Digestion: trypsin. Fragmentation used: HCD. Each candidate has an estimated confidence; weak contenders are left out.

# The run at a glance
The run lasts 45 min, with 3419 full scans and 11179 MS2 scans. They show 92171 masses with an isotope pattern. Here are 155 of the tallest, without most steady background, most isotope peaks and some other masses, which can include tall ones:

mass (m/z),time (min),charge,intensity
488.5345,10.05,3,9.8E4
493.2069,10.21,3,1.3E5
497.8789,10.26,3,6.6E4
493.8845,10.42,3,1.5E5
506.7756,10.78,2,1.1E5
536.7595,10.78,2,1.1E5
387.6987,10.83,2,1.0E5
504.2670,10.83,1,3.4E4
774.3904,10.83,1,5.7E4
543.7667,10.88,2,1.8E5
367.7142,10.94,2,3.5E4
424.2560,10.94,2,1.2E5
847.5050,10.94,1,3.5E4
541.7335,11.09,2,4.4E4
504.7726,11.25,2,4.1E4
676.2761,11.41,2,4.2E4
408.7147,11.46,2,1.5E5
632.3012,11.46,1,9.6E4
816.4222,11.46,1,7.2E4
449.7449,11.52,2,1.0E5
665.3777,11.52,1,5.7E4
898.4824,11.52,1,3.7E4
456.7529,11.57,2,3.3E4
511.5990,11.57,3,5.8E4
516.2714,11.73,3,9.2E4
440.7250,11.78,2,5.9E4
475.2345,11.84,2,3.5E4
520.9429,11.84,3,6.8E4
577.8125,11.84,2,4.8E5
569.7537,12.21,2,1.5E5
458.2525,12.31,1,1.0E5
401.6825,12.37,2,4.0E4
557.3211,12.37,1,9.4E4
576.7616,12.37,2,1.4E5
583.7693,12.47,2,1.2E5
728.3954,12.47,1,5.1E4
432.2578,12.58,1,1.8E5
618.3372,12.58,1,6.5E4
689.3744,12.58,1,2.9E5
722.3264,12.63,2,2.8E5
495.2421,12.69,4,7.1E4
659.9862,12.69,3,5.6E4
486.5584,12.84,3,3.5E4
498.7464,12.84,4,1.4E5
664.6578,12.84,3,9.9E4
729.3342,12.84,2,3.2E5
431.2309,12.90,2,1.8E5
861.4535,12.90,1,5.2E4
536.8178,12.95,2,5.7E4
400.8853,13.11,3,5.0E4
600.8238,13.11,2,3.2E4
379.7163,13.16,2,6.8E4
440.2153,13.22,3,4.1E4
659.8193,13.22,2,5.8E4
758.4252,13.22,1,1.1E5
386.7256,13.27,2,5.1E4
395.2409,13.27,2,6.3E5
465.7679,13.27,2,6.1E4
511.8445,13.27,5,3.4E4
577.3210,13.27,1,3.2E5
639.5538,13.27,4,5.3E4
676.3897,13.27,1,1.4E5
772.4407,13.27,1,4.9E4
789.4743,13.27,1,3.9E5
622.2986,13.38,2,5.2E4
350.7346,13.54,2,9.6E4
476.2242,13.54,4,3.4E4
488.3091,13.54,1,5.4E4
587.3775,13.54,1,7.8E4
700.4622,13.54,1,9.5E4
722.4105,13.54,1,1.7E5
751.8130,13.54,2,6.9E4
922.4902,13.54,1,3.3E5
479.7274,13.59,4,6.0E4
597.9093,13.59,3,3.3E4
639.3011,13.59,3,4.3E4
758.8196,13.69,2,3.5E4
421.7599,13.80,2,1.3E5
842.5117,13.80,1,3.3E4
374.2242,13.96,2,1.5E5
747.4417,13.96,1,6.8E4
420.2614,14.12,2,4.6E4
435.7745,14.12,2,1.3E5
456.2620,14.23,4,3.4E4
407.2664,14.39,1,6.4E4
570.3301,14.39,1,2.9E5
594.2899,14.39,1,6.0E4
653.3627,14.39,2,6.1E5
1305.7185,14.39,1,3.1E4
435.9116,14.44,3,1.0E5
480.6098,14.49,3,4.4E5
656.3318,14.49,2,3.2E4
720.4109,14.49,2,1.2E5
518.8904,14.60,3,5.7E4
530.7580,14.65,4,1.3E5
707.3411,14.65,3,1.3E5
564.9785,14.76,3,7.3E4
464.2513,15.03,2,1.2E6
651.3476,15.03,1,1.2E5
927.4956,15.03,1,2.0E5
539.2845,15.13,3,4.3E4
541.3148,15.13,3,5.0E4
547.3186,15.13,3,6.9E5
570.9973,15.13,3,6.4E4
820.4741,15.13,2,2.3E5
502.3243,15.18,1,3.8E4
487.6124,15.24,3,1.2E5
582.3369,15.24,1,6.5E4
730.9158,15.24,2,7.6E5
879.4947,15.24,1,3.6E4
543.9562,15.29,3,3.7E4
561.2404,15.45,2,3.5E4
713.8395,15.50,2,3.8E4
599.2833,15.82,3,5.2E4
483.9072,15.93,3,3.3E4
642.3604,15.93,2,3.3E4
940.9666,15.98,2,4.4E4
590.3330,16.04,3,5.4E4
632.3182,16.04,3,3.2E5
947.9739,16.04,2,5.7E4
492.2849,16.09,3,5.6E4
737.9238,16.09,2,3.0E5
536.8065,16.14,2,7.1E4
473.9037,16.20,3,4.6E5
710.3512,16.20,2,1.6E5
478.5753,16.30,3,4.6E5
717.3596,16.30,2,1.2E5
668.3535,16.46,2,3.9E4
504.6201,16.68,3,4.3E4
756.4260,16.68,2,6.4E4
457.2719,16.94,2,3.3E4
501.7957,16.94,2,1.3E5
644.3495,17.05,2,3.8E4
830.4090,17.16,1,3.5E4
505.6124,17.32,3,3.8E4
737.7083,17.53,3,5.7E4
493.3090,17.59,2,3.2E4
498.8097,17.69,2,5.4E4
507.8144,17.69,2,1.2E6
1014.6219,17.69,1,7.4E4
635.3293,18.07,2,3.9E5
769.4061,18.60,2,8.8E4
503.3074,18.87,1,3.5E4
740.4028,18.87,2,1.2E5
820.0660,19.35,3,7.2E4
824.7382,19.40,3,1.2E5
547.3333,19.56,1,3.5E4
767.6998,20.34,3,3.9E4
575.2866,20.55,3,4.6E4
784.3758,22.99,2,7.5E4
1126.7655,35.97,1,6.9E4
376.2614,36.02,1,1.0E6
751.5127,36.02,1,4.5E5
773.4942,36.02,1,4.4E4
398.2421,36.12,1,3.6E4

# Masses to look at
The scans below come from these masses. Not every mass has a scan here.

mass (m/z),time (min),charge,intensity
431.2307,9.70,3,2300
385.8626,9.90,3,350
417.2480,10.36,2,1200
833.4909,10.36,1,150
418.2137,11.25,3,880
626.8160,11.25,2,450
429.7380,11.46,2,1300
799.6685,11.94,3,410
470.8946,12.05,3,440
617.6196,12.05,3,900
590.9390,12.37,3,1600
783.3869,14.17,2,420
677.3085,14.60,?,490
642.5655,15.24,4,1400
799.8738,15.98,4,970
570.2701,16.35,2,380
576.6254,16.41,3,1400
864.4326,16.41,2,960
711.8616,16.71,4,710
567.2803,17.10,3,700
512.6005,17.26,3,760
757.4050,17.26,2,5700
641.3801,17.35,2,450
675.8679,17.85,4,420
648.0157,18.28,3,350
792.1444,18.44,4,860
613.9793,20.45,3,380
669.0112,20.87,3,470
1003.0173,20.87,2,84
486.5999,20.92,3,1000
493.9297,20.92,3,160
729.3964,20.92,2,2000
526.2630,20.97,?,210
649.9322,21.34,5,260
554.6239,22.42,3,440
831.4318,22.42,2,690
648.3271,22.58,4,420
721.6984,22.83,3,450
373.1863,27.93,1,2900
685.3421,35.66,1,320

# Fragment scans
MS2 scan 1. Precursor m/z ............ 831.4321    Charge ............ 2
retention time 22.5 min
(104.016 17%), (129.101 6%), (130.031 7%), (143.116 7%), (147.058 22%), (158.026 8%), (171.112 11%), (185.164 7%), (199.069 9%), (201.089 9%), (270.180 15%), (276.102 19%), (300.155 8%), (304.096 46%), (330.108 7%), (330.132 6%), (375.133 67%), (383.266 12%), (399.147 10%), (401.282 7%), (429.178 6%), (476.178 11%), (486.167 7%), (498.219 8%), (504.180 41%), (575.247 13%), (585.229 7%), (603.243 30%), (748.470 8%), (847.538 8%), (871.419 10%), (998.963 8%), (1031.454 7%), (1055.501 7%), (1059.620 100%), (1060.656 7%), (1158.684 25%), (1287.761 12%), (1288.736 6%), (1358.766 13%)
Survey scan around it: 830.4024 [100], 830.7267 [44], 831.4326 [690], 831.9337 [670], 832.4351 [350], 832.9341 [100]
Annotated peaks:
- y3, 401.282
- y6, 748.470
- y7, 847.538
- y9, 1059.620
- y10, 1158.684
- y12, 1358.766
- b2, 304.096
- b3, 375.133
- b4, 504.180
- b5, 603.243
- b4-H2O, 486.167
- b5-H2O, 585.229
- a1, 147.058
- a2, 276.102
- a4, 476.178
- a5, 575.247
- int. EA, 201.089
- int. AEV, 300.155
- int. EAE, 330.132
Proposed peptide: C(+71.04)EAEVPDVSFLLLR 0.75

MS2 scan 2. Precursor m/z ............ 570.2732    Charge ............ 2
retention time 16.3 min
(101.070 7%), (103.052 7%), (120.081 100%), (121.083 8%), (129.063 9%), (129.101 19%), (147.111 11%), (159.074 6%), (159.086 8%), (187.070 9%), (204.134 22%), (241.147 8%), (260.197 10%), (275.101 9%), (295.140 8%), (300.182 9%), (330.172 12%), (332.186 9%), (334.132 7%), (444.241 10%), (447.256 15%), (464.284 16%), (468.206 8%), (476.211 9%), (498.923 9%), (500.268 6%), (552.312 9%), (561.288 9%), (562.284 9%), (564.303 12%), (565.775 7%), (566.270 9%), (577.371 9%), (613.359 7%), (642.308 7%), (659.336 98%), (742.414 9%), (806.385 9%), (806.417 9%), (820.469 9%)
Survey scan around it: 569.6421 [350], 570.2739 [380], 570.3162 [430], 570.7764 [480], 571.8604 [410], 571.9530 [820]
Annotated peaks:
- y1, 147.111
- y4, 447.256
- y5, 562.284
- y6, 659.336
- y6(2+), 330.172
- b2, 187.070
- y1-H2O, 129.101
- y6-NH3, 642.308
- a2, 159.074
- imm F, 120.081
- imm F+i, 121.083
Proposed peptide: EGFFPDSVNK 0.99
Probably mixed in: KELELQM(+15.99)GNALFIGK, charge 3, m/z 569.64; its peaks: y2 204.134, y4 464.284, b4 500.268, y5 577.371, b5 613.359

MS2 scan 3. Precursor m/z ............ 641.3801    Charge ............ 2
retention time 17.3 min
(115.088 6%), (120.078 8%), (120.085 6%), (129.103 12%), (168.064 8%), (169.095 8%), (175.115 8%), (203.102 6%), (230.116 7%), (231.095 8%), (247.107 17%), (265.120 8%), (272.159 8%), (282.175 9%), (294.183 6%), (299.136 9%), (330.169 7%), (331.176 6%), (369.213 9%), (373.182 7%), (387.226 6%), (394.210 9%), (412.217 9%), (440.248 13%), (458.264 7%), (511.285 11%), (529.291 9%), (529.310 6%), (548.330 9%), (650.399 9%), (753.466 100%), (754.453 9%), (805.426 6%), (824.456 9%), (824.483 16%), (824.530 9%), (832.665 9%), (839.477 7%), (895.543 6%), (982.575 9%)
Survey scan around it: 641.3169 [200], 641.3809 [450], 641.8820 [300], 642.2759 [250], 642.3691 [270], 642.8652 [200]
Annotated peaks:
- y1, 175.115
- y7, 753.466
- y9, 895.543
- y10, 982.575
- y11(2+), 548.330
- b4, 387.226
- b5, 458.264
- b6, 529.291
- b2-H2O, 169.095
- b4-H2O, 369.213
- b5-H2O, 440.248
- b6-H2O, 511.285
- int. SAA, 230.116
Proposed peptide: VSLSAAPGPLTLR 0.99

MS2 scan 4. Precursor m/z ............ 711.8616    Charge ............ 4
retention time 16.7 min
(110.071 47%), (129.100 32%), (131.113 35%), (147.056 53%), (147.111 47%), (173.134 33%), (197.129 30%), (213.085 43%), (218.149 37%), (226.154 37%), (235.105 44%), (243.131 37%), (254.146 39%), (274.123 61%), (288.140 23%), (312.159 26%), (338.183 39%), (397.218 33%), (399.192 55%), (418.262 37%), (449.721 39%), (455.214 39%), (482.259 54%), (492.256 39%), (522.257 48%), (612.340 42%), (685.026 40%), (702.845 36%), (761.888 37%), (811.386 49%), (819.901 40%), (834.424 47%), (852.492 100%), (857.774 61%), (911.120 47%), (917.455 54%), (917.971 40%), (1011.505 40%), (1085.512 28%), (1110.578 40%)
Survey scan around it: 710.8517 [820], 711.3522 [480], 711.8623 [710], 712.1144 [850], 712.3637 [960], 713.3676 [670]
Annotated peaks:
- y1, 147.111
- y2, 218.149
- y4, 418.262
- y8, 852.492
- y10, 1110.578
- y11(2+), 612.340
- y14(2+), 761.888
- y17(2+), 917.455
- y24(3+), 857.774
- y25(3+), 911.120
- b2, 274.123
- b8(2+), 449.721
- b9, 1011.505
- b15(2+), 811.386
- y9-H2O(2+), 482.259
- int. PV, 197.129
- int. PD, 213.085
- int. LE, 243.131
- int. LSH, 338.183
- int. PDLE, 455.214
- imm H, 110.071
Proposed peptide: LC(+57.02)AGC(+57.02)PK(+14.02)PIPVDSPDLEEPLSHSIAK 0.35

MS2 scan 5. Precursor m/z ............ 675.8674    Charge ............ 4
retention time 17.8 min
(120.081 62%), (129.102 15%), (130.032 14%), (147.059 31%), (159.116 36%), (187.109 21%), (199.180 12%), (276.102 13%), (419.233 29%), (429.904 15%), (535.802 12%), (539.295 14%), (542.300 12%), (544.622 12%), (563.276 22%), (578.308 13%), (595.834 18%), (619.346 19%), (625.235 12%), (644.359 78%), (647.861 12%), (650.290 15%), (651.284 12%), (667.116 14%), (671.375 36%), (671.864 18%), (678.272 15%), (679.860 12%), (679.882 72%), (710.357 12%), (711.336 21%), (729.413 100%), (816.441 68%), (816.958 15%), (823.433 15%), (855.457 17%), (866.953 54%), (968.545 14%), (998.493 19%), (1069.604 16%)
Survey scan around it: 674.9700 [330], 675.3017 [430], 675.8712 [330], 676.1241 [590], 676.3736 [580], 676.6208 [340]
Annotated peaks:
- y9(2+), 539.295
- y10(2+), 595.834
- y11(2+), 644.359
- y11(3+), 429.904
- y12(2+), 679.882
- y13(2+), 729.413
- y14(2+), 816.441
- y14(3+), 544.622
- y15(2+), 866.953
- y15(3+), 578.308
- b9, 855.457
- b10, 968.545
- b11, 1069.604
- b13(2+), 671.864
- b9-H2O(2+), 419.233
- precursor-H2O(4+), 671.375
- int. TC(+71.04), 276.102
- imm F, 120.081
Proposed peptide: VLRPGSSASLTC(+71.04)VAPLSGVDFQLRR 0.40

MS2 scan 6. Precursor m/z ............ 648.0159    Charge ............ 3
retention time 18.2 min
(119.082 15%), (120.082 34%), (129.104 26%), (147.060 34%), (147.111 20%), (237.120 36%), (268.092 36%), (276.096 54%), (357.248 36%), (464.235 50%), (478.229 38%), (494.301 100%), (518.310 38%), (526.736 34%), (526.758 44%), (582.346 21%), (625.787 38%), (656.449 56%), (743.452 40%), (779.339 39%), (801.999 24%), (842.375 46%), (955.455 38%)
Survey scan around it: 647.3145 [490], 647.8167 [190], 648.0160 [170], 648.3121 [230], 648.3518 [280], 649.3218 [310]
Annotated peaks:
- y1, 147.111
- y3, 357.248
- y7, 743.452
- y9(2+), 494.301
- b2, 276.096
- b7, 842.375
- b8, 955.455
- b8(2+), 478.229
- b9(2+), 526.758
- imm F, 120.082
Proposed peptide: TC(+71.04)PKPDELPFSTVVPLK 0.40

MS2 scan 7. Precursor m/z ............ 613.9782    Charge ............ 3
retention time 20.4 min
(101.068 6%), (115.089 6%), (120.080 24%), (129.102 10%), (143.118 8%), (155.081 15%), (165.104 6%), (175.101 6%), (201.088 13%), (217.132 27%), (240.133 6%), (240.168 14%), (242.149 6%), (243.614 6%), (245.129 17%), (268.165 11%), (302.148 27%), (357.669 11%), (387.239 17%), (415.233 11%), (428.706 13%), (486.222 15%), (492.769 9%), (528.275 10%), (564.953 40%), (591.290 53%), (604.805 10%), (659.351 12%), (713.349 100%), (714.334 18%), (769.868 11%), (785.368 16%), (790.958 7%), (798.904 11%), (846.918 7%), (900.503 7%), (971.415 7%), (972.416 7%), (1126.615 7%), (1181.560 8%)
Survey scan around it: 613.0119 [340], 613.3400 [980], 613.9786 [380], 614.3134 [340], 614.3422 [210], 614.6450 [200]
Annotated peaks:
- y3, 486.222
- y3(2+), 243.614
- y5, 714.334
- y5(2+), 357.669
- y6, 785.368
- y7(2+), 428.706
- y8, 971.415
- y10, 1181.560
- y10(2+), 591.290
- y12(2+), 713.349
- y15(2+), 846.918
- y15(3+), 564.953
- b2, 245.129
- b3, 302.148
- b4, 415.233
- b6, 659.351
- a2, 217.132
- a4, 387.239
- int. PG, 155.081
- int. AAV, 242.149
- int. PGI, 268.165
- imm F, 120.080
- y8+i, 972.416
Proposed peptide: FPGIPFPLDAAVEC(+57.02)HR(+14.02) 0.70; or FPGIPFPLDAAVE(+14.02)C(+57.02)HR 0.20

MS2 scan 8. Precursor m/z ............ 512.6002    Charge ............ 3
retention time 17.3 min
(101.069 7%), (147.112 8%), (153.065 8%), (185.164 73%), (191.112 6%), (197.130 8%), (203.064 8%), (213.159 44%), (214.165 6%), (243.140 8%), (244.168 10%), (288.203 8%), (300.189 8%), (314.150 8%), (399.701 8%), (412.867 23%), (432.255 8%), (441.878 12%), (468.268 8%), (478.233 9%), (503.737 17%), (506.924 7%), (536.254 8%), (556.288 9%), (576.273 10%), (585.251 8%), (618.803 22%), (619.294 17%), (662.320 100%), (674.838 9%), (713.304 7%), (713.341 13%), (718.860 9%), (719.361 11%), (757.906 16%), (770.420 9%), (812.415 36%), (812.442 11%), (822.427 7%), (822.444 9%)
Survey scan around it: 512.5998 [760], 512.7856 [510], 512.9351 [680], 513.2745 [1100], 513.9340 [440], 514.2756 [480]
Annotated peaks:
- y2, 288.203
- y11(2+), 618.803
- y12(2+), 662.320
- y13(2+), 718.860
- b2, 213.159
- b3, 300.189
- b9, 822.444
- a2, 185.164
- precursor-NH3(3+), 506.924
- y13(2+)+i, 719.361
Proposed peptide: VLSPAGPEAQFELR plus a sodium ion in place of a proton (+21.982 Da), site not determined 0.30

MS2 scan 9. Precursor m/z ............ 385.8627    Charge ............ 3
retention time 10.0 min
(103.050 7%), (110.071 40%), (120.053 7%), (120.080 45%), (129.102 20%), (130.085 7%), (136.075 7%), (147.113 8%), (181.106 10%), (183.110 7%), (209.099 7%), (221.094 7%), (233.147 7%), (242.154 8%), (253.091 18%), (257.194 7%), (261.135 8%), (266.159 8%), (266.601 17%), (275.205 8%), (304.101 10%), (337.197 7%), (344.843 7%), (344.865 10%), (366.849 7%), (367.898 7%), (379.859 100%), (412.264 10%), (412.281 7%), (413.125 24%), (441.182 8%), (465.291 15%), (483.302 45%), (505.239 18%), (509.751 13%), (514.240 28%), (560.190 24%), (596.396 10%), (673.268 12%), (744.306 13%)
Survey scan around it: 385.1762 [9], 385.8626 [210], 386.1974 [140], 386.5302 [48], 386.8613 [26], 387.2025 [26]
Annotated peaks:
- y1, 147.113
- y2, 275.205
- y3, 412.264
- y4, 483.302
- y4(2+), 242.154
- y5, 596.396
- y8(2+), 509.751
- b2, 253.091
- b3, 413.125
- b4, 560.190
- b5, 673.268
- b6, 744.306
- b7(2+), 441.182
- b8(2+), 505.239
- y1-H2O, 129.102
- y1-NH3, 130.085
- y2-H2O, 257.194
- y4-H2O, 465.291
- precursor-H2O(3+), 379.859
- int. HK, 266.159
- int. AHK, 337.197
- imm H, 110.071
- imm F, 120.080
Proposed peptide: HDC(+57.02)FLAHKK 0.99

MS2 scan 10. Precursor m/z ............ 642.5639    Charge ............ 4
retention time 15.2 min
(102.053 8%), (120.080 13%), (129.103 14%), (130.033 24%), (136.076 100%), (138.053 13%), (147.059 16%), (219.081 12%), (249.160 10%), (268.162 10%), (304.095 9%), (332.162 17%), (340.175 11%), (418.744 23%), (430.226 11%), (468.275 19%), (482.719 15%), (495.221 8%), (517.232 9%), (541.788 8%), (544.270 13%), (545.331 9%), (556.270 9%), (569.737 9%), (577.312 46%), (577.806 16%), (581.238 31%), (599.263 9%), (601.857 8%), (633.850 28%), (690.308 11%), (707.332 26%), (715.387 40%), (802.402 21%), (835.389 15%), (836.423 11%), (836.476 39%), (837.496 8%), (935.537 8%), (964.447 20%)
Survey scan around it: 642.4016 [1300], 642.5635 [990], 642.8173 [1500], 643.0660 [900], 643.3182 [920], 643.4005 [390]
Annotated peaks:
- y8, 836.476
- y8(2+), 418.744
- y9, 935.537
- y9(2+), 468.275
- y10(2+), 541.788
- y11(2+), 577.312
- y12(2+), 633.850
- y13(2+), 715.387
- y14(2+), 802.402
- b4, 430.226
- b5, 544.270
- b6, 707.332
- b7, 835.389
- b8, 964.447
- b8(2+), 482.719
- b9(2+), 569.737
- b6-NH3, 690.308
- int. AM(+15.99), 219.081
- int. EC(+71.04), 304.095
- int. LAM(+15.99), 332.162
- int. YLAM(+15.99), 495.221
- imm E, 102.053
- imm Y, 136.076
Proposed peptide: KSVDNYQEC(+71.04)YLAM(+15.99)VPSHAVVAR 0.90

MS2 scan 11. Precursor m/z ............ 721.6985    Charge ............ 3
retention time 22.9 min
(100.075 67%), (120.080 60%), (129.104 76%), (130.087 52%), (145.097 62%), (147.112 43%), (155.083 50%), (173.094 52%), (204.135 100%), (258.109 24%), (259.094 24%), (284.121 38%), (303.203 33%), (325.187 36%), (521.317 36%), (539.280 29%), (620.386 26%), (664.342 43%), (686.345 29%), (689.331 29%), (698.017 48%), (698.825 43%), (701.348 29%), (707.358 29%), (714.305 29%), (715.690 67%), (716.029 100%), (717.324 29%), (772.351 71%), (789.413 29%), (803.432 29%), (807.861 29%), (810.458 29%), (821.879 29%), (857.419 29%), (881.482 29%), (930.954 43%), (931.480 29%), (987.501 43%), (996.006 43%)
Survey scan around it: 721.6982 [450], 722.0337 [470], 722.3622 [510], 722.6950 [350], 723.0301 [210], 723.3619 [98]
Annotated peaks:
- y1, 147.112
- y2, 204.135
- y3, 303.203
- y5, 521.317
- y6, 620.386
- y8, 881.482
- y16(2+), 931.480
- y17(2+), 996.006
- y17(3+), 664.342
- y18(3+), 698.017
- b2, 173.094
- b12(2+), 698.825
- b13(2+), 772.351
- b14(2+), 821.879
- b15(2+), 857.419
- b16(2+), 930.954
- y1-H2O, 129.104
- y1-NH3, 130.087
- y17-NH3(2+), 987.501
- b2-H2O, 155.083
- b3-H2O, 284.121
- a2, 145.097
- precursor-H2O(3+), 715.690
- precursor-NH3(3+), 716.029
- imm F, 120.080
Proposed peptide: ATEEQLKTVMENFVAFVGK plus a sodium ion in place of a proton (+21.982 Da), site not determined 0.90

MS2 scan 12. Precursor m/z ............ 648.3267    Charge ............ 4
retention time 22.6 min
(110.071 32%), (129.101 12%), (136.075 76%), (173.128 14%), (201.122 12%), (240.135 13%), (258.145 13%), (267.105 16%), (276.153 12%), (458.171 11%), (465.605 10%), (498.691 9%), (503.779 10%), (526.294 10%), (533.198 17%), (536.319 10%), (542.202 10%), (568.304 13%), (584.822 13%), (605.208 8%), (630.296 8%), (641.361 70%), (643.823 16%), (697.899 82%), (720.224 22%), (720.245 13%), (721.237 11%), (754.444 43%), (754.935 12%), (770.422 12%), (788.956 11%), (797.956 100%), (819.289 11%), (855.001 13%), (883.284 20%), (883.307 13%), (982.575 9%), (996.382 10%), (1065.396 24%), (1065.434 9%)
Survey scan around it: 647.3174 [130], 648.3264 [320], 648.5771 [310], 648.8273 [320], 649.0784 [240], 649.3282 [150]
Annotated peaks:
- y2, 276.153
- y4, 526.294
- y9(2+), 584.822
- y10(2+), 641.361
- y11(2+), 697.899
- y11(3+), 465.605
- y12(2+), 754.444
- y13(2+), 797.956
- b5, 605.208
- b6, 720.224
- b7, 883.307
- b8, 996.382
- y1-H2O, 129.101
- y2-H2O, 258.145
- y13-H2O(2+), 788.956
- b9-H2O, 1065.396
- precursor-H2O(4+), 643.823
- int. LS-CO, 173.128
- int. LS, 201.122
- int. PC(+57.02)AE, 458.171
- imm H, 110.071
- imm Y, 136.075
Proposed peptide: M(+15.99)PC(+57.02)AEDYLSLILNRLC(+57.02)VLHEK 0.99

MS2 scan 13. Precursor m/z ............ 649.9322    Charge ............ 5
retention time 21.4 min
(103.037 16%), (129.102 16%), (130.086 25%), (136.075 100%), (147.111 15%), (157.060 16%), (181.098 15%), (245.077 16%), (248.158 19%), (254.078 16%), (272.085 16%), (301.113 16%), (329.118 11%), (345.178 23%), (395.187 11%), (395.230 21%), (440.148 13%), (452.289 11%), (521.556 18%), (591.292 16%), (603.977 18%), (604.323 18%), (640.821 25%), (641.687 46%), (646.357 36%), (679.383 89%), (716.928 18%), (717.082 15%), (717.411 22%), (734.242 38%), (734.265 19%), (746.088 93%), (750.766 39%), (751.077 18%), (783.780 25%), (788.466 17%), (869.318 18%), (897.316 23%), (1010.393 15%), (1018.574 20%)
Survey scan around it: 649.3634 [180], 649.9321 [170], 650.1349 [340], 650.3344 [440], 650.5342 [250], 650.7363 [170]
Annotated peaks:
- y1, 147.111
- y7, 788.466
- y16(3+), 641.687
- y17(2+), 1018.574
- y17(3+), 679.383
- y18(3+), 717.082
- y19(3+), 746.088
- y20(3+), 783.780
- b6, 734.242
- b7, 897.316
- b8, 1010.393
- y1-H2O, 129.102
- y1-NH3, 130.086
- y3-H2O, 345.178
- a7, 869.318
- int. ED, 245.077
- imm Y, 136.075
- y18(3+)+i, 717.411
Proposed peptide: MPC(+57.02)TEDYLSLILNRLC(+57.02)VLHEKTPVSEK 0.80

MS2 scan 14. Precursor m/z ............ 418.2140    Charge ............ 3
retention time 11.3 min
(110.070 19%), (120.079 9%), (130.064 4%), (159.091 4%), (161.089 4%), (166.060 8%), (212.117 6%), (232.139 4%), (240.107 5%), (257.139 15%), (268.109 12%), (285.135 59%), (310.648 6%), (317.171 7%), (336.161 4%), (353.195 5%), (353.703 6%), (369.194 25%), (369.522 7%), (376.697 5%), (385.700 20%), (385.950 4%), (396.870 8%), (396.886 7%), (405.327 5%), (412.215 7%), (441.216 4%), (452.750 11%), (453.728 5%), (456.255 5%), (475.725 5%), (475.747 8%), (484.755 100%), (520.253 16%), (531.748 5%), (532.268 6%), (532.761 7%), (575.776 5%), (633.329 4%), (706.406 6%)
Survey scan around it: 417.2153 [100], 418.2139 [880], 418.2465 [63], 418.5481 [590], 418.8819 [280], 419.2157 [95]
Annotated peaks:
- y4, 520.253
- y5, 633.329
- y5(2+), 317.171
- y6(2+), 385.700
- y8(2+), 484.755
- b2, 285.135
- b5(2+), 310.648
- y4-CH4SO, 456.255
- y6-CH4SO(2+), 353.703
- y6-H2O(2+), 376.697
- y8-CH4SO(2+), 452.750
- y8-H2O(2+), 475.747
- a2, 257.139
- precursor-H2O(3+), 412.215
- imm H, 110.070
- imm F, 120.079
Proposed peptide: FHPTHLTM(+15.99)PR 0.90

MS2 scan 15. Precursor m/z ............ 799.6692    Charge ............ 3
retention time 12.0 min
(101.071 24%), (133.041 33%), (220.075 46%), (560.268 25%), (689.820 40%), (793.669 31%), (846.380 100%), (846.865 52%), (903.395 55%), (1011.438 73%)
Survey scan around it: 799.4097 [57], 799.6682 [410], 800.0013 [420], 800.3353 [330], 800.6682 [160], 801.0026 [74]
Annotated peaks: none
Proposed peptide: no reliable match

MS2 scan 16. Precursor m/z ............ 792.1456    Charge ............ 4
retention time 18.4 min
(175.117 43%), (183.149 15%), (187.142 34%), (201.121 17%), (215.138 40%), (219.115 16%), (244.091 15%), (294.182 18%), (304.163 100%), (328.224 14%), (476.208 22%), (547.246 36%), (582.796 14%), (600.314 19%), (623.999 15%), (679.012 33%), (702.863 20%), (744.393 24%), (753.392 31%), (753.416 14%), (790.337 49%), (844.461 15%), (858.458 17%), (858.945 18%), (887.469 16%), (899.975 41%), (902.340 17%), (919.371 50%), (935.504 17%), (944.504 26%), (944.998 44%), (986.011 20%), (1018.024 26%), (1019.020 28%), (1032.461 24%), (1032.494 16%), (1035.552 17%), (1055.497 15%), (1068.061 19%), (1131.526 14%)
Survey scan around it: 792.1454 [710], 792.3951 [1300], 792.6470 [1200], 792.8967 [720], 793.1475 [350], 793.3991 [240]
Annotated peaks:
- y1, 175.117
- y2, 304.163
- y4, 476.208
- y5, 547.246
- y7, 790.337
- y8, 919.371
- y9, 1032.461
- y10, 1131.526
- b2, 215.138
- b3, 328.224
- b12(2+), 702.863
- b13(2+), 753.392
- b15(2+), 858.458
- b17(2+), 944.504
- b18(2+), 1018.024
- b18(3+), 679.012
- y8-NH3, 902.340
- b13-H2O(2+), 744.393
- b16-H2O(2+), 899.975
- b17-H2O(2+), 935.504
- a2, 187.142
- int. SL, 201.121
- int. EN, 244.091
- b17(2+)+i, 944.998
Proposed peptide: TILQM(+15.99)SLDHHIVTPLTAM(+15.99)VIENEAGDER 0.98

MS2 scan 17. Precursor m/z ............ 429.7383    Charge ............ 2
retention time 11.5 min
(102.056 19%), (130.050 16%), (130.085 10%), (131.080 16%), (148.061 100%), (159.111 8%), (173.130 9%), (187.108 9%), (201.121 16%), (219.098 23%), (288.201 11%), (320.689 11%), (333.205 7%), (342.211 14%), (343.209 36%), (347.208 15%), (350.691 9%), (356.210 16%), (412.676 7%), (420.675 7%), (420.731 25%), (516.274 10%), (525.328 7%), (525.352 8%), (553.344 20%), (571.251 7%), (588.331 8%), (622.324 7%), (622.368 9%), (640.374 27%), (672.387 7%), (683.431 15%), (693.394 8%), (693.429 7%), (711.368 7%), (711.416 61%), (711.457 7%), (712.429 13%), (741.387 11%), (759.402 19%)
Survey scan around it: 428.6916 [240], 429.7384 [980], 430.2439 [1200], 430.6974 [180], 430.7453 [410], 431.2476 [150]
Annotated peaks:
- y1, 148.061
- y2, 219.098
- y5, 516.274
- y7, 759.402
- b2, 187.108
- b3, 343.209
- b5, 553.344
- b6, 640.374
- b6(2+), 320.689
- b7, 711.416
- b7(2+), 356.210
- y1-H2O, 130.050
- y7-H2O, 741.387
- b6-H2O, 622.368
- b7-H2O, 693.394
- b7-H2O(2+), 347.208
- a2, 159.111
- a5, 525.352
- precursor-H2O(2+), 420.731
- imm E, 102.056
Proposed peptide: VSRPLSAE 0.99

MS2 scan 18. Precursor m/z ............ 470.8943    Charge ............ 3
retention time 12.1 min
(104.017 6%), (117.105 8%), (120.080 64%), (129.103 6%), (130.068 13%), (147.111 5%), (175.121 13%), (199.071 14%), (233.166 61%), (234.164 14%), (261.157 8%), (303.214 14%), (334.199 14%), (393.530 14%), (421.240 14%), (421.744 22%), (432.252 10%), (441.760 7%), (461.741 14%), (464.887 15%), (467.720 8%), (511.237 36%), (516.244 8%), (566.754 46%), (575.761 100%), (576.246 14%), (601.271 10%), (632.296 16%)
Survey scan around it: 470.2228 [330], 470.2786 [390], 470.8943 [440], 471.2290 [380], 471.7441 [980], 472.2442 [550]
Annotated peaks: none
Proposed peptide: no confident match

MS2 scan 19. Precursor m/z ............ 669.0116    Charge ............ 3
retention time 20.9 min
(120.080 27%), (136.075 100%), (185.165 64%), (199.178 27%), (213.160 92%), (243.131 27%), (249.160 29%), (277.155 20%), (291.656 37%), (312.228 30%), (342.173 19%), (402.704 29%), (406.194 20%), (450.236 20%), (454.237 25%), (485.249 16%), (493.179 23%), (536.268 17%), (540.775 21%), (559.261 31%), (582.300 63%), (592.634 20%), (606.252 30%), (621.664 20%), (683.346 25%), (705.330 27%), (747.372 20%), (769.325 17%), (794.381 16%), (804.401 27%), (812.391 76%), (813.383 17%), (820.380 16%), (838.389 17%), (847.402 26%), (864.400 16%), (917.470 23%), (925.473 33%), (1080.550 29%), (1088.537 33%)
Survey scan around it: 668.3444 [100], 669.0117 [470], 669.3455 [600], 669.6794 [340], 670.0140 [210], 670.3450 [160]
Annotated peaks:
- y3, 485.249
- y3(2+), 243.131
- y4, 582.300
- y4(2+), 291.656
- y5, 683.346
- y5(2+), 342.173
- y6, 812.391
- y7, 925.473
- y8, 1088.537
- y13(2+), 847.402
- b2, 213.160
- b3, 312.228
- b7, 804.401
- b8, 917.470
- b9, 1080.550
- y6-H2O, 794.381
- y7-H2O(2+), 454.237
- y8-NH3(2+), 536.268
- y13-H2O(2+), 838.389
- a2, 185.165
- int. LY-CO, 249.160
- int. LY, 277.155
- int. YLE, 406.194
- int. PM(+15.99)M(+15.99)T, 493.179
- int. PM(+15.99)M(+15.99)TLY, 769.325
- imm F, 120.080
- imm Y, 136.075
Proposed peptide: VIVPM(+15.99)M(+15.99)TLYLETPYFR 0.99

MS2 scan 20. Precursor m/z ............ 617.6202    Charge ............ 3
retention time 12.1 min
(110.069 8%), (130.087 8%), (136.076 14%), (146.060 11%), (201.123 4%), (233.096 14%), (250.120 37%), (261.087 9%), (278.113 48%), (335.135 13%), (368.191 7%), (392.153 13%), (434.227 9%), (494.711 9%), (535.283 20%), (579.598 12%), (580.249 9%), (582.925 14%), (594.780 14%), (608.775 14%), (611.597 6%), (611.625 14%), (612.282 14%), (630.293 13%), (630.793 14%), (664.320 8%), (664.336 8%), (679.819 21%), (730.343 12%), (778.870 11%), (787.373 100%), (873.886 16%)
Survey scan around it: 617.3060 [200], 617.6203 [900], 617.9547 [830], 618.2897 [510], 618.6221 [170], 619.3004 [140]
Annotated peaks:
- y8(2+), 494.711
- y10(2+), 594.780
- y11(2+), 630.293
- y12(2+), 679.819
- y13(2+), 730.343
- y15(2+), 787.373
- b2, 278.113
- b3, 335.135
- b4, 392.153
- y15-NH3(2+), 778.870
- b2-NH3, 261.087
- a2, 250.120
- precursor-H2O(3+), 611.625
- int. TV, 201.123
- imm H, 110.069
- imm Y, 136.076
- y11(2+)+i, 630.793
Proposed peptide: NYGGTVAVTE(+14.02)SGHTC(+57.02)QR 0.30

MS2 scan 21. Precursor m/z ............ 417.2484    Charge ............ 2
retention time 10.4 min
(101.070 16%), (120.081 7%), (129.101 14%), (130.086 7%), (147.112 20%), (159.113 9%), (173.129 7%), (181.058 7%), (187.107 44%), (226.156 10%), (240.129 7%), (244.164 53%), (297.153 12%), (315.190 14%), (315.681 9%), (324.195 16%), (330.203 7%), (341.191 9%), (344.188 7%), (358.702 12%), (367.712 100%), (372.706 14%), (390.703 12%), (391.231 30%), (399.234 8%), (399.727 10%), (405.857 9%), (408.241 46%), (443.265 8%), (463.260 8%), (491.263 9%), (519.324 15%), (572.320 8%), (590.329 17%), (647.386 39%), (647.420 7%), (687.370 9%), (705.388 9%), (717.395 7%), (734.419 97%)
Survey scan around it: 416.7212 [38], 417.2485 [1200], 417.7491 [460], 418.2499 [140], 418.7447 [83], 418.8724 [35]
Annotated peaks:
- y1, 147.112
- y2, 244.164
- y3, 391.231
- y4, 519.324
- y5, 647.386
- y5(2+), 324.195
- y6, 734.419
- y6(2+), 367.712
- b2, 187.107
- b4, 443.265
- b5, 590.329
- b6, 687.370
- b6(2+), 344.188
- y1-H2O, 129.101
- y1-NH3, 130.086
- y2-H2O, 226.156
- y5-NH3(2+), 315.681
- y6-NH3, 717.395
- y6-H2O(2+), 358.702
- b3-H2O, 297.153
- b5-H2O, 572.320
- a2, 159.113
- precursor-H2O(2+), 408.241
- int. SQKF, 491.263
- imm Q, 101.070
- imm F, 120.081
Proposed peptide: VSQKFPK 0.99

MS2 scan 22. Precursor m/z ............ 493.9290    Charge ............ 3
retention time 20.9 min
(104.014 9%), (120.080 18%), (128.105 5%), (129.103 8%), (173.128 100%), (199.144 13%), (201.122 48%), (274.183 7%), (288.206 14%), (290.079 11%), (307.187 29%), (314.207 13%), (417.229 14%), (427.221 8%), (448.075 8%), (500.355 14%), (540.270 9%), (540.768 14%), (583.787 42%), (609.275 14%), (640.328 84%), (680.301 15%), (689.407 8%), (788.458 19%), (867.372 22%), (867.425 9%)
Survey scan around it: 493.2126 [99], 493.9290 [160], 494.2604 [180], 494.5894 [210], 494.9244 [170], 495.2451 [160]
Annotated peaks:
- y2, 288.206
- y5(2+), 307.187
- y9(2+), 540.270
- y10(2+), 583.787
- y11(2+), 640.328
- y11(3+), 427.221
- b2, 201.122
- b3, 314.207
- a2, 173.128
Proposed peptide: SLLSELSDPVELR + a sodium ion in place of a proton (+21.982 Da) (site open) 0.40

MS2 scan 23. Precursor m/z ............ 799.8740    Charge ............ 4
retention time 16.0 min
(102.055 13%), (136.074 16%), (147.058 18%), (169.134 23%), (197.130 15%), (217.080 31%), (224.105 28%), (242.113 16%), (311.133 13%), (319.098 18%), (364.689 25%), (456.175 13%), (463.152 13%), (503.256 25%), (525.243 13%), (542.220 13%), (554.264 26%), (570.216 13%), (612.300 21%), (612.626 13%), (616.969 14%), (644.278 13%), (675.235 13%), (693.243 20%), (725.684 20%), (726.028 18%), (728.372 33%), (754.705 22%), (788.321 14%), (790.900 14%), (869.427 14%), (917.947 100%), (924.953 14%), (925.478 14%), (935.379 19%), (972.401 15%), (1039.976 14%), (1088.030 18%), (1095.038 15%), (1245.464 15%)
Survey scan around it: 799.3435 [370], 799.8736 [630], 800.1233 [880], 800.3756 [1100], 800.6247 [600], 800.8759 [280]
Annotated peaks:
- y5, 503.256
- y7, 728.372
- y7(2+), 364.689
- y17(2+), 869.427
- y18(2+), 917.947
- y18(3+), 612.300
- y22(2+), 1088.030
- y22(3+), 725.684
- y23(3+), 754.705
- b2, 217.080
- b7, 693.243
- b9, 935.379
- b7-H2O, 675.235
- b8-H2O, 788.321
- int. VP-CO, 169.134
- int. VP, 197.130
- int. SPG-H2O, 224.105
- int. SPG, 242.113
- int. PQGNQ, 525.243
- imm E, 102.055
Proposed peptide: SEGSSC(+71.04)ALESPGSVPVGIC(+57.02)HGSLGEPQGNQGK 0.35

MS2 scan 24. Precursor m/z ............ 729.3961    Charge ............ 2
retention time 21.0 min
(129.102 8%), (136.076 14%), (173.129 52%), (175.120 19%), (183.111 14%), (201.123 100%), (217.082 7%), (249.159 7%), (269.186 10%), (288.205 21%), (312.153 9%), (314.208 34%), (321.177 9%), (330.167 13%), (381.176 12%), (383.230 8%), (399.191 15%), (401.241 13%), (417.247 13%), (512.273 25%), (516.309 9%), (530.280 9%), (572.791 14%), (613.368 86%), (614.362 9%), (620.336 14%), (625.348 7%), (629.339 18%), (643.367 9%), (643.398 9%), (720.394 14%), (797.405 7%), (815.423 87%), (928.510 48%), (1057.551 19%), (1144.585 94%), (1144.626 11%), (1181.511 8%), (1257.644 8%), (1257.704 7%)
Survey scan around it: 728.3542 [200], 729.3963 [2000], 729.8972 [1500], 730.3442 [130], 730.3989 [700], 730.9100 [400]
Annotated peaks:
- y1, 175.120
- y2, 288.205
- y3, 417.247
- y4, 516.309
- y5, 613.368
- y7, 815.423
- y8, 928.510
- y9, 1057.551
- y10, 1144.585
- y10(2+), 572.791
- y11(2+), 629.339
- b2, 201.123
- b3, 314.208
- b4, 401.241
- b5, 530.280
- b6, 643.367
- y7-H2O, 797.405
- y11-H2O(2+), 620.336
- b2-H2O, 183.111
- b4-H2O, 383.230
- b5-H2O, 512.273
- b6-H2O, 625.348
- a2, 173.129
- precursor-H2O(2+), 720.394
- int. SE, 217.082
- int. DPV, 312.153
- int. LSE, 330.167
- int. SDPV, 399.191
Proposed peptide: SLLSELSDPVELR 0.99

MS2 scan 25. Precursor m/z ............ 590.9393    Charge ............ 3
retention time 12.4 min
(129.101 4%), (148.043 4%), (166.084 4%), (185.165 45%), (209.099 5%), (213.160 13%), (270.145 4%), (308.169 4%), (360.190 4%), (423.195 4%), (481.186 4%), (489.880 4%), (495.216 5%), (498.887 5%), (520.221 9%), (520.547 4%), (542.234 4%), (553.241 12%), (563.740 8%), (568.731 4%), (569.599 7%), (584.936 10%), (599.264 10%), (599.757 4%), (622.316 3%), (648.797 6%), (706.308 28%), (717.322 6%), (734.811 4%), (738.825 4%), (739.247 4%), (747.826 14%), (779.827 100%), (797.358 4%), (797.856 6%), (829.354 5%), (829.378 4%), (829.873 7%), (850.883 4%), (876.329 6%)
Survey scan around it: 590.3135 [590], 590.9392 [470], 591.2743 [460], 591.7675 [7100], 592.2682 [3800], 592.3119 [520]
Annotated peaks:
- y3, 481.186
- y6, 876.329
- y7(2+), 495.216
- y8(2+), 563.740
- y9(2+), 599.264
- y10(2+), 648.797
- y11(2+), 706.308
- y12(2+), 779.827
- y12(3+), 520.221
- y13(2+), 829.354
- y13(3+), 553.241
- b2, 213.160
- b3, 360.190
- y1-H2O, 129.101
- y12-CH4SO(2+), 747.826
- y13-CH4SO(2+), 797.358
- a2, 185.165
- precursor-H2O(3+), 584.936
- int. VAH, 308.169
- int. DVAH, 423.195
- y13-CH4SO(2+)+i, 797.856
Proposed peptide: LVM(+15.99)DVAHIHEEC(+57.02)C(+71.04)K 0.70

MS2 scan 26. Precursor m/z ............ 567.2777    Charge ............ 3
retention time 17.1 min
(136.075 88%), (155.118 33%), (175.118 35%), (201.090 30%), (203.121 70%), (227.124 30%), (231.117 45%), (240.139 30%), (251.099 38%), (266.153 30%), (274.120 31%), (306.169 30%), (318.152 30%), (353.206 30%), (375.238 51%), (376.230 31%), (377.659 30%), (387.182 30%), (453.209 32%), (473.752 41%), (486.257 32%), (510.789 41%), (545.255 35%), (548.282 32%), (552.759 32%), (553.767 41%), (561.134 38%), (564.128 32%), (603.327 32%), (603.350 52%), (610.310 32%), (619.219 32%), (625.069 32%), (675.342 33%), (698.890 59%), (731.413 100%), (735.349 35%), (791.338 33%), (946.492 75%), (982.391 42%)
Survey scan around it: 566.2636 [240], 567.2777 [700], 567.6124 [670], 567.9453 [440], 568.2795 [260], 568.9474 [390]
Annotated peaks:
- y1, 175.118
- y3, 375.238
- y5, 603.350
- y6, 731.413
- y8, 946.492
- y8(2+), 473.752
- y9(2+), 553.767
- y10(2+), 610.310
- y12(2+), 735.349
- b2, 231.117
- b3, 318.152
- y9-NH3(2+), 545.255
- a2, 203.121
- imm Y, 136.075
Proposed peptide: VMSYIC(+57.02)SQQDILSR 0.99

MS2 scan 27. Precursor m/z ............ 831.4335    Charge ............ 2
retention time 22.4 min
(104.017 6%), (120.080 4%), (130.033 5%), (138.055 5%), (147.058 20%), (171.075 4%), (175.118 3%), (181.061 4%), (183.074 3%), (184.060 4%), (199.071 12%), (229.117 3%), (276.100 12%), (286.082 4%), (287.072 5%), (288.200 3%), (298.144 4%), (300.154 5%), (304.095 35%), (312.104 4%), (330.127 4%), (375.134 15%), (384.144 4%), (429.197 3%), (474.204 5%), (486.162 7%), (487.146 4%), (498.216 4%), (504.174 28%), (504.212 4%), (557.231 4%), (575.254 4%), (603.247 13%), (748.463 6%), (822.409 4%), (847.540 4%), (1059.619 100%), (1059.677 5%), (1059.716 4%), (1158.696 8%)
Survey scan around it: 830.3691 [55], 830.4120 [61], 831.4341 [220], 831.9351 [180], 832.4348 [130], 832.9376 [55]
Annotated peaks:
- y1, 175.118
- y2, 288.200
- y6, 748.463
- y7, 847.540
- y9, 1059.619
- y10, 1158.696
- b2, 304.095
- b3, 375.134
- b4, 504.174
- b5, 603.247
- b2-H2O, 286.082
- b4-H2O, 486.162
- a2, 276.100
- int. EV, 229.117
- int. AEV, 300.154
- imm F, 120.080
Proposed peptide: C(+57.02)E(+14.02)AEVPDVSFLLLR 0.90

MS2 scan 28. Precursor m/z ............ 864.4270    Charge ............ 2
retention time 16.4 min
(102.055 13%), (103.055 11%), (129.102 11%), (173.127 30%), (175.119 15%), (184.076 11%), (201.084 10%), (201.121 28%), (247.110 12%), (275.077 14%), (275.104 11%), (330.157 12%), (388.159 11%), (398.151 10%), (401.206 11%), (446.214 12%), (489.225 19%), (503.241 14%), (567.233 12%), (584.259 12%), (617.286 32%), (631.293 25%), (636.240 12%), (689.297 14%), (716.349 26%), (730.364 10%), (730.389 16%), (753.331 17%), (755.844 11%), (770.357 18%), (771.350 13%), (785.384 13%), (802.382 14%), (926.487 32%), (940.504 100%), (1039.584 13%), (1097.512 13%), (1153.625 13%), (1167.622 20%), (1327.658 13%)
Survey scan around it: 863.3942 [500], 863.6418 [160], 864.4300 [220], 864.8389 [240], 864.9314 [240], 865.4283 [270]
Annotated peaks:
- y1, 175.119
- y4, 489.225
- y5, 617.286
- y6, 716.349
- y8, 926.487
- y9, 1039.584
- y10, 1153.625
- y11, 1327.658
- b2, 201.121
- b4, 401.206
- b6, 689.297
- b7, 802.382
- a2, 173.127
- imm E, 102.055
Proposed peptide: TVEAC(+71.04)NLPIVQGPC(+57.02)R 0.40

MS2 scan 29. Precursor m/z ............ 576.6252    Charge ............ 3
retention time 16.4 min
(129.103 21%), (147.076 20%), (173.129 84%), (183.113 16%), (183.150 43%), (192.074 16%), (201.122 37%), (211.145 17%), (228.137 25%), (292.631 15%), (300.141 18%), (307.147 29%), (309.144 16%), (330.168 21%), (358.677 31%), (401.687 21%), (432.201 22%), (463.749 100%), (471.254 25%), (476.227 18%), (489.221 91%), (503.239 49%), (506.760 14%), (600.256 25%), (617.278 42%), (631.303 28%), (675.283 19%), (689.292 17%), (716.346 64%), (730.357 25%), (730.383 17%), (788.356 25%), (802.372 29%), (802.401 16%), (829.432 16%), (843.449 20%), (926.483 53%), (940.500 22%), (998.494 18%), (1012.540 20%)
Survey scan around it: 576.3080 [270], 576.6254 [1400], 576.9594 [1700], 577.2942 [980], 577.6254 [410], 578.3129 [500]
Annotated peaks:
- y3, 432.201
- y4, 489.221
- y5, 617.278
- y5(2+), 309.144
- y6, 716.346
- y6(2+), 358.677
- y7, 829.432
- y8, 926.483
- y8(2+), 463.749
- b2, 201.122
- b3, 330.168
- b6, 689.292
- b7, 802.372
- y5-NH3, 600.256
- b2-H2O, 183.113
- a2, 173.129
- int. LP-CO, 183.150
- int. LP, 211.145
Proposed peptide: TVEAC(+71.04)NLPIVQGPC(+57.02)R 0.70

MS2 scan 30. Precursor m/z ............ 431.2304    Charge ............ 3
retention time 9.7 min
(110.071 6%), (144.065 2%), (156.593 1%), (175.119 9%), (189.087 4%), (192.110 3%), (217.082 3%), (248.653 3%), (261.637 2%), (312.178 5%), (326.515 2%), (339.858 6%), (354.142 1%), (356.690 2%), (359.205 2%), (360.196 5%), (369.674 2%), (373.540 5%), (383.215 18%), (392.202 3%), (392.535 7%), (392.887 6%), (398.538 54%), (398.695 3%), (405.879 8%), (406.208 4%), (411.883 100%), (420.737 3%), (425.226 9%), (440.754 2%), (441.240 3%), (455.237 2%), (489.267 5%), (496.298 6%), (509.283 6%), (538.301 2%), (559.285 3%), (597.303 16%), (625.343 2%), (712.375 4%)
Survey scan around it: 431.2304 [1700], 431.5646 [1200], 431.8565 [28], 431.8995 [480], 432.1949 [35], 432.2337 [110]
Annotated peaks: none
Proposed peptide: unassigned

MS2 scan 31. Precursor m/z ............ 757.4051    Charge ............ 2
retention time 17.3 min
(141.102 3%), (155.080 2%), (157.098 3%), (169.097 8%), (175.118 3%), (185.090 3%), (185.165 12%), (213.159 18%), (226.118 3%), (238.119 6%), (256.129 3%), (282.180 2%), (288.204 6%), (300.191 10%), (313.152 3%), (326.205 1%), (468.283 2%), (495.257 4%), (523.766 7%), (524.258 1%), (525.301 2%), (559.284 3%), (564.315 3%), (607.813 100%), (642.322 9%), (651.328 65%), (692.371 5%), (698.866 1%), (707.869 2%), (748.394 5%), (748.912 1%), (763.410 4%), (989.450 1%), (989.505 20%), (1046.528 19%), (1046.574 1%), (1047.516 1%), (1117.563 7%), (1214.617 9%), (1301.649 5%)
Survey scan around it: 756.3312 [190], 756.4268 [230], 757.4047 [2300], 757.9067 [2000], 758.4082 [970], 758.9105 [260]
Annotated peaks:
- y1, 175.118
- y2, 288.204
- y4, 564.315
- y5, 692.371
- y6, 763.410
- y8, 989.505
- y8(2+), 495.257
- y9, 1046.528
- y9(2+), 523.766
- y10, 1117.563
- y10(2+), 559.284
- y11, 1214.617
- y11(2+), 607.813
- y12, 1301.649
- y12(2+), 651.328
- y13(2+), 707.869
- b2, 213.159
- b3, 300.191
- b5, 468.283
- b6, 525.301
- y12-H2O(2+), 642.322
- y13-H2O(2+), 698.866
- b3-H2O, 282.180
- a2, 185.165
- precursor-H2O(2+), 748.394
- int. PA-CO, 141.102
- int. GP, 155.080
- int. SP-CO, 157.098
- int. PA, 169.097
- int. SP, 185.090
- int. PAG, 226.118
- int. SPA-H2O, 238.119
- int. SPA, 256.129
- int. SPAG, 313.152
Proposed peptide: VLSPAGPEAQFELR 0.99

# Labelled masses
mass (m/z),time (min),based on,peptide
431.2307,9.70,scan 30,unassigned
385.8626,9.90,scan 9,HDC(+57.02)FLAHKK
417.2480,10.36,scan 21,VSQKFPK
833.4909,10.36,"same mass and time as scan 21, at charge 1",VSQKFPK
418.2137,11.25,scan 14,FHPTHLTM(+15.99)PR
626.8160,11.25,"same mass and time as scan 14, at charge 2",FHPTHLTM(+15.99)PR
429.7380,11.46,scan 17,VSRPLSAE
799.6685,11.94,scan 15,unassigned
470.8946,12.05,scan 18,unassigned
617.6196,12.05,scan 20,NYGGTVAVTE(+14.02)SGHTC(+57.02)QR (only a guess)
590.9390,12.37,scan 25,LVM(+15.99)DVAHIHEEC(+57.02)C(+71.04)K (uncertain)
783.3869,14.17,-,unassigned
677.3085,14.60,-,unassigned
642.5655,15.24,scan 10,KSVDNYQEC(+71.04)YLAM(+15.99)VPSHAVVAR
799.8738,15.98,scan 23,SEGSSC(+71.04)ALESPGSVPVGIC(+57.02)HGSLGEPQGNQGK (only a guess)
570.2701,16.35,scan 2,EGFFPDSVNK
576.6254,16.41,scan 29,TVEAC(+71.04)NLPIVQGPC(+57.02)R (uncertain)
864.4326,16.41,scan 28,TVEAC(+71.04)NLPIVQGPC(+57.02)R (only a guess)
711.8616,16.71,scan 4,LC(+57.02)AGC(+57.02)PK(+14.02)PIPVDSPDLEEPLSHSIAK (only a guess)
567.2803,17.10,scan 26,VMSYIC(+57.02)SQQDILSR
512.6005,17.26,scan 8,VLSPAGPEAQFELR + a sodium ion in place of a proton (+21.982 Da) (site open) (only a guess)
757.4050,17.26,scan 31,VLSPAGPEAQFELR
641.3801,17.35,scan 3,VSLSAAPGPLTLR
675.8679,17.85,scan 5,VLRPGSSASLTC(+71.04)VAPLSGVDFQLRR (only a guess)
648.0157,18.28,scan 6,TC(+71.04)PKPDELPFSTVVPLK (only a guess)
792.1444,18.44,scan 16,TILQM(+15.99)SLDHHIVTPLTAM(+15.99)VIENEAGDER
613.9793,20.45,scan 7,FPGIPFPLDAAVEC(+57.02)HR(+14.02) (site uncertain)
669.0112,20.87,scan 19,VIVPM(+15.99)M(+15.99)TLYLETPYFR
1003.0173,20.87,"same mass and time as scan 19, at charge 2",VIVPM(+15.99)M(+15.99)TLYLETPYFR
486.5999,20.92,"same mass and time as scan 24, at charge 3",SLLSELSDPVELR
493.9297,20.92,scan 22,SLLSELSDPVELR with a sodium ion in place of a proton (+21.982 Da); the site is not settled (only a guess)
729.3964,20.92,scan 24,SLLSELSDPVELR
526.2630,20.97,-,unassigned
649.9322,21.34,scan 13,MPC(+57.02)TEDYLSLILNRLC(+57.02)VLHEKTPVSEK (uncertain)
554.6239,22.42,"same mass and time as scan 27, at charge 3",C(+57.02)E(+14.02)AEVPDVSFLLLR
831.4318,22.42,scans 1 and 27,C(+57.02)E(+14.02)AEVPDVSFLLLR
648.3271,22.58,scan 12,M(+15.99)PC(+57.02)AEDYLSLILNRLC(+57.02)VLHEK
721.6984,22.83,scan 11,ATEEQLKTVMENFVAFVGK + a sodium ion in place of a proton (+21.982 Da) (site open)
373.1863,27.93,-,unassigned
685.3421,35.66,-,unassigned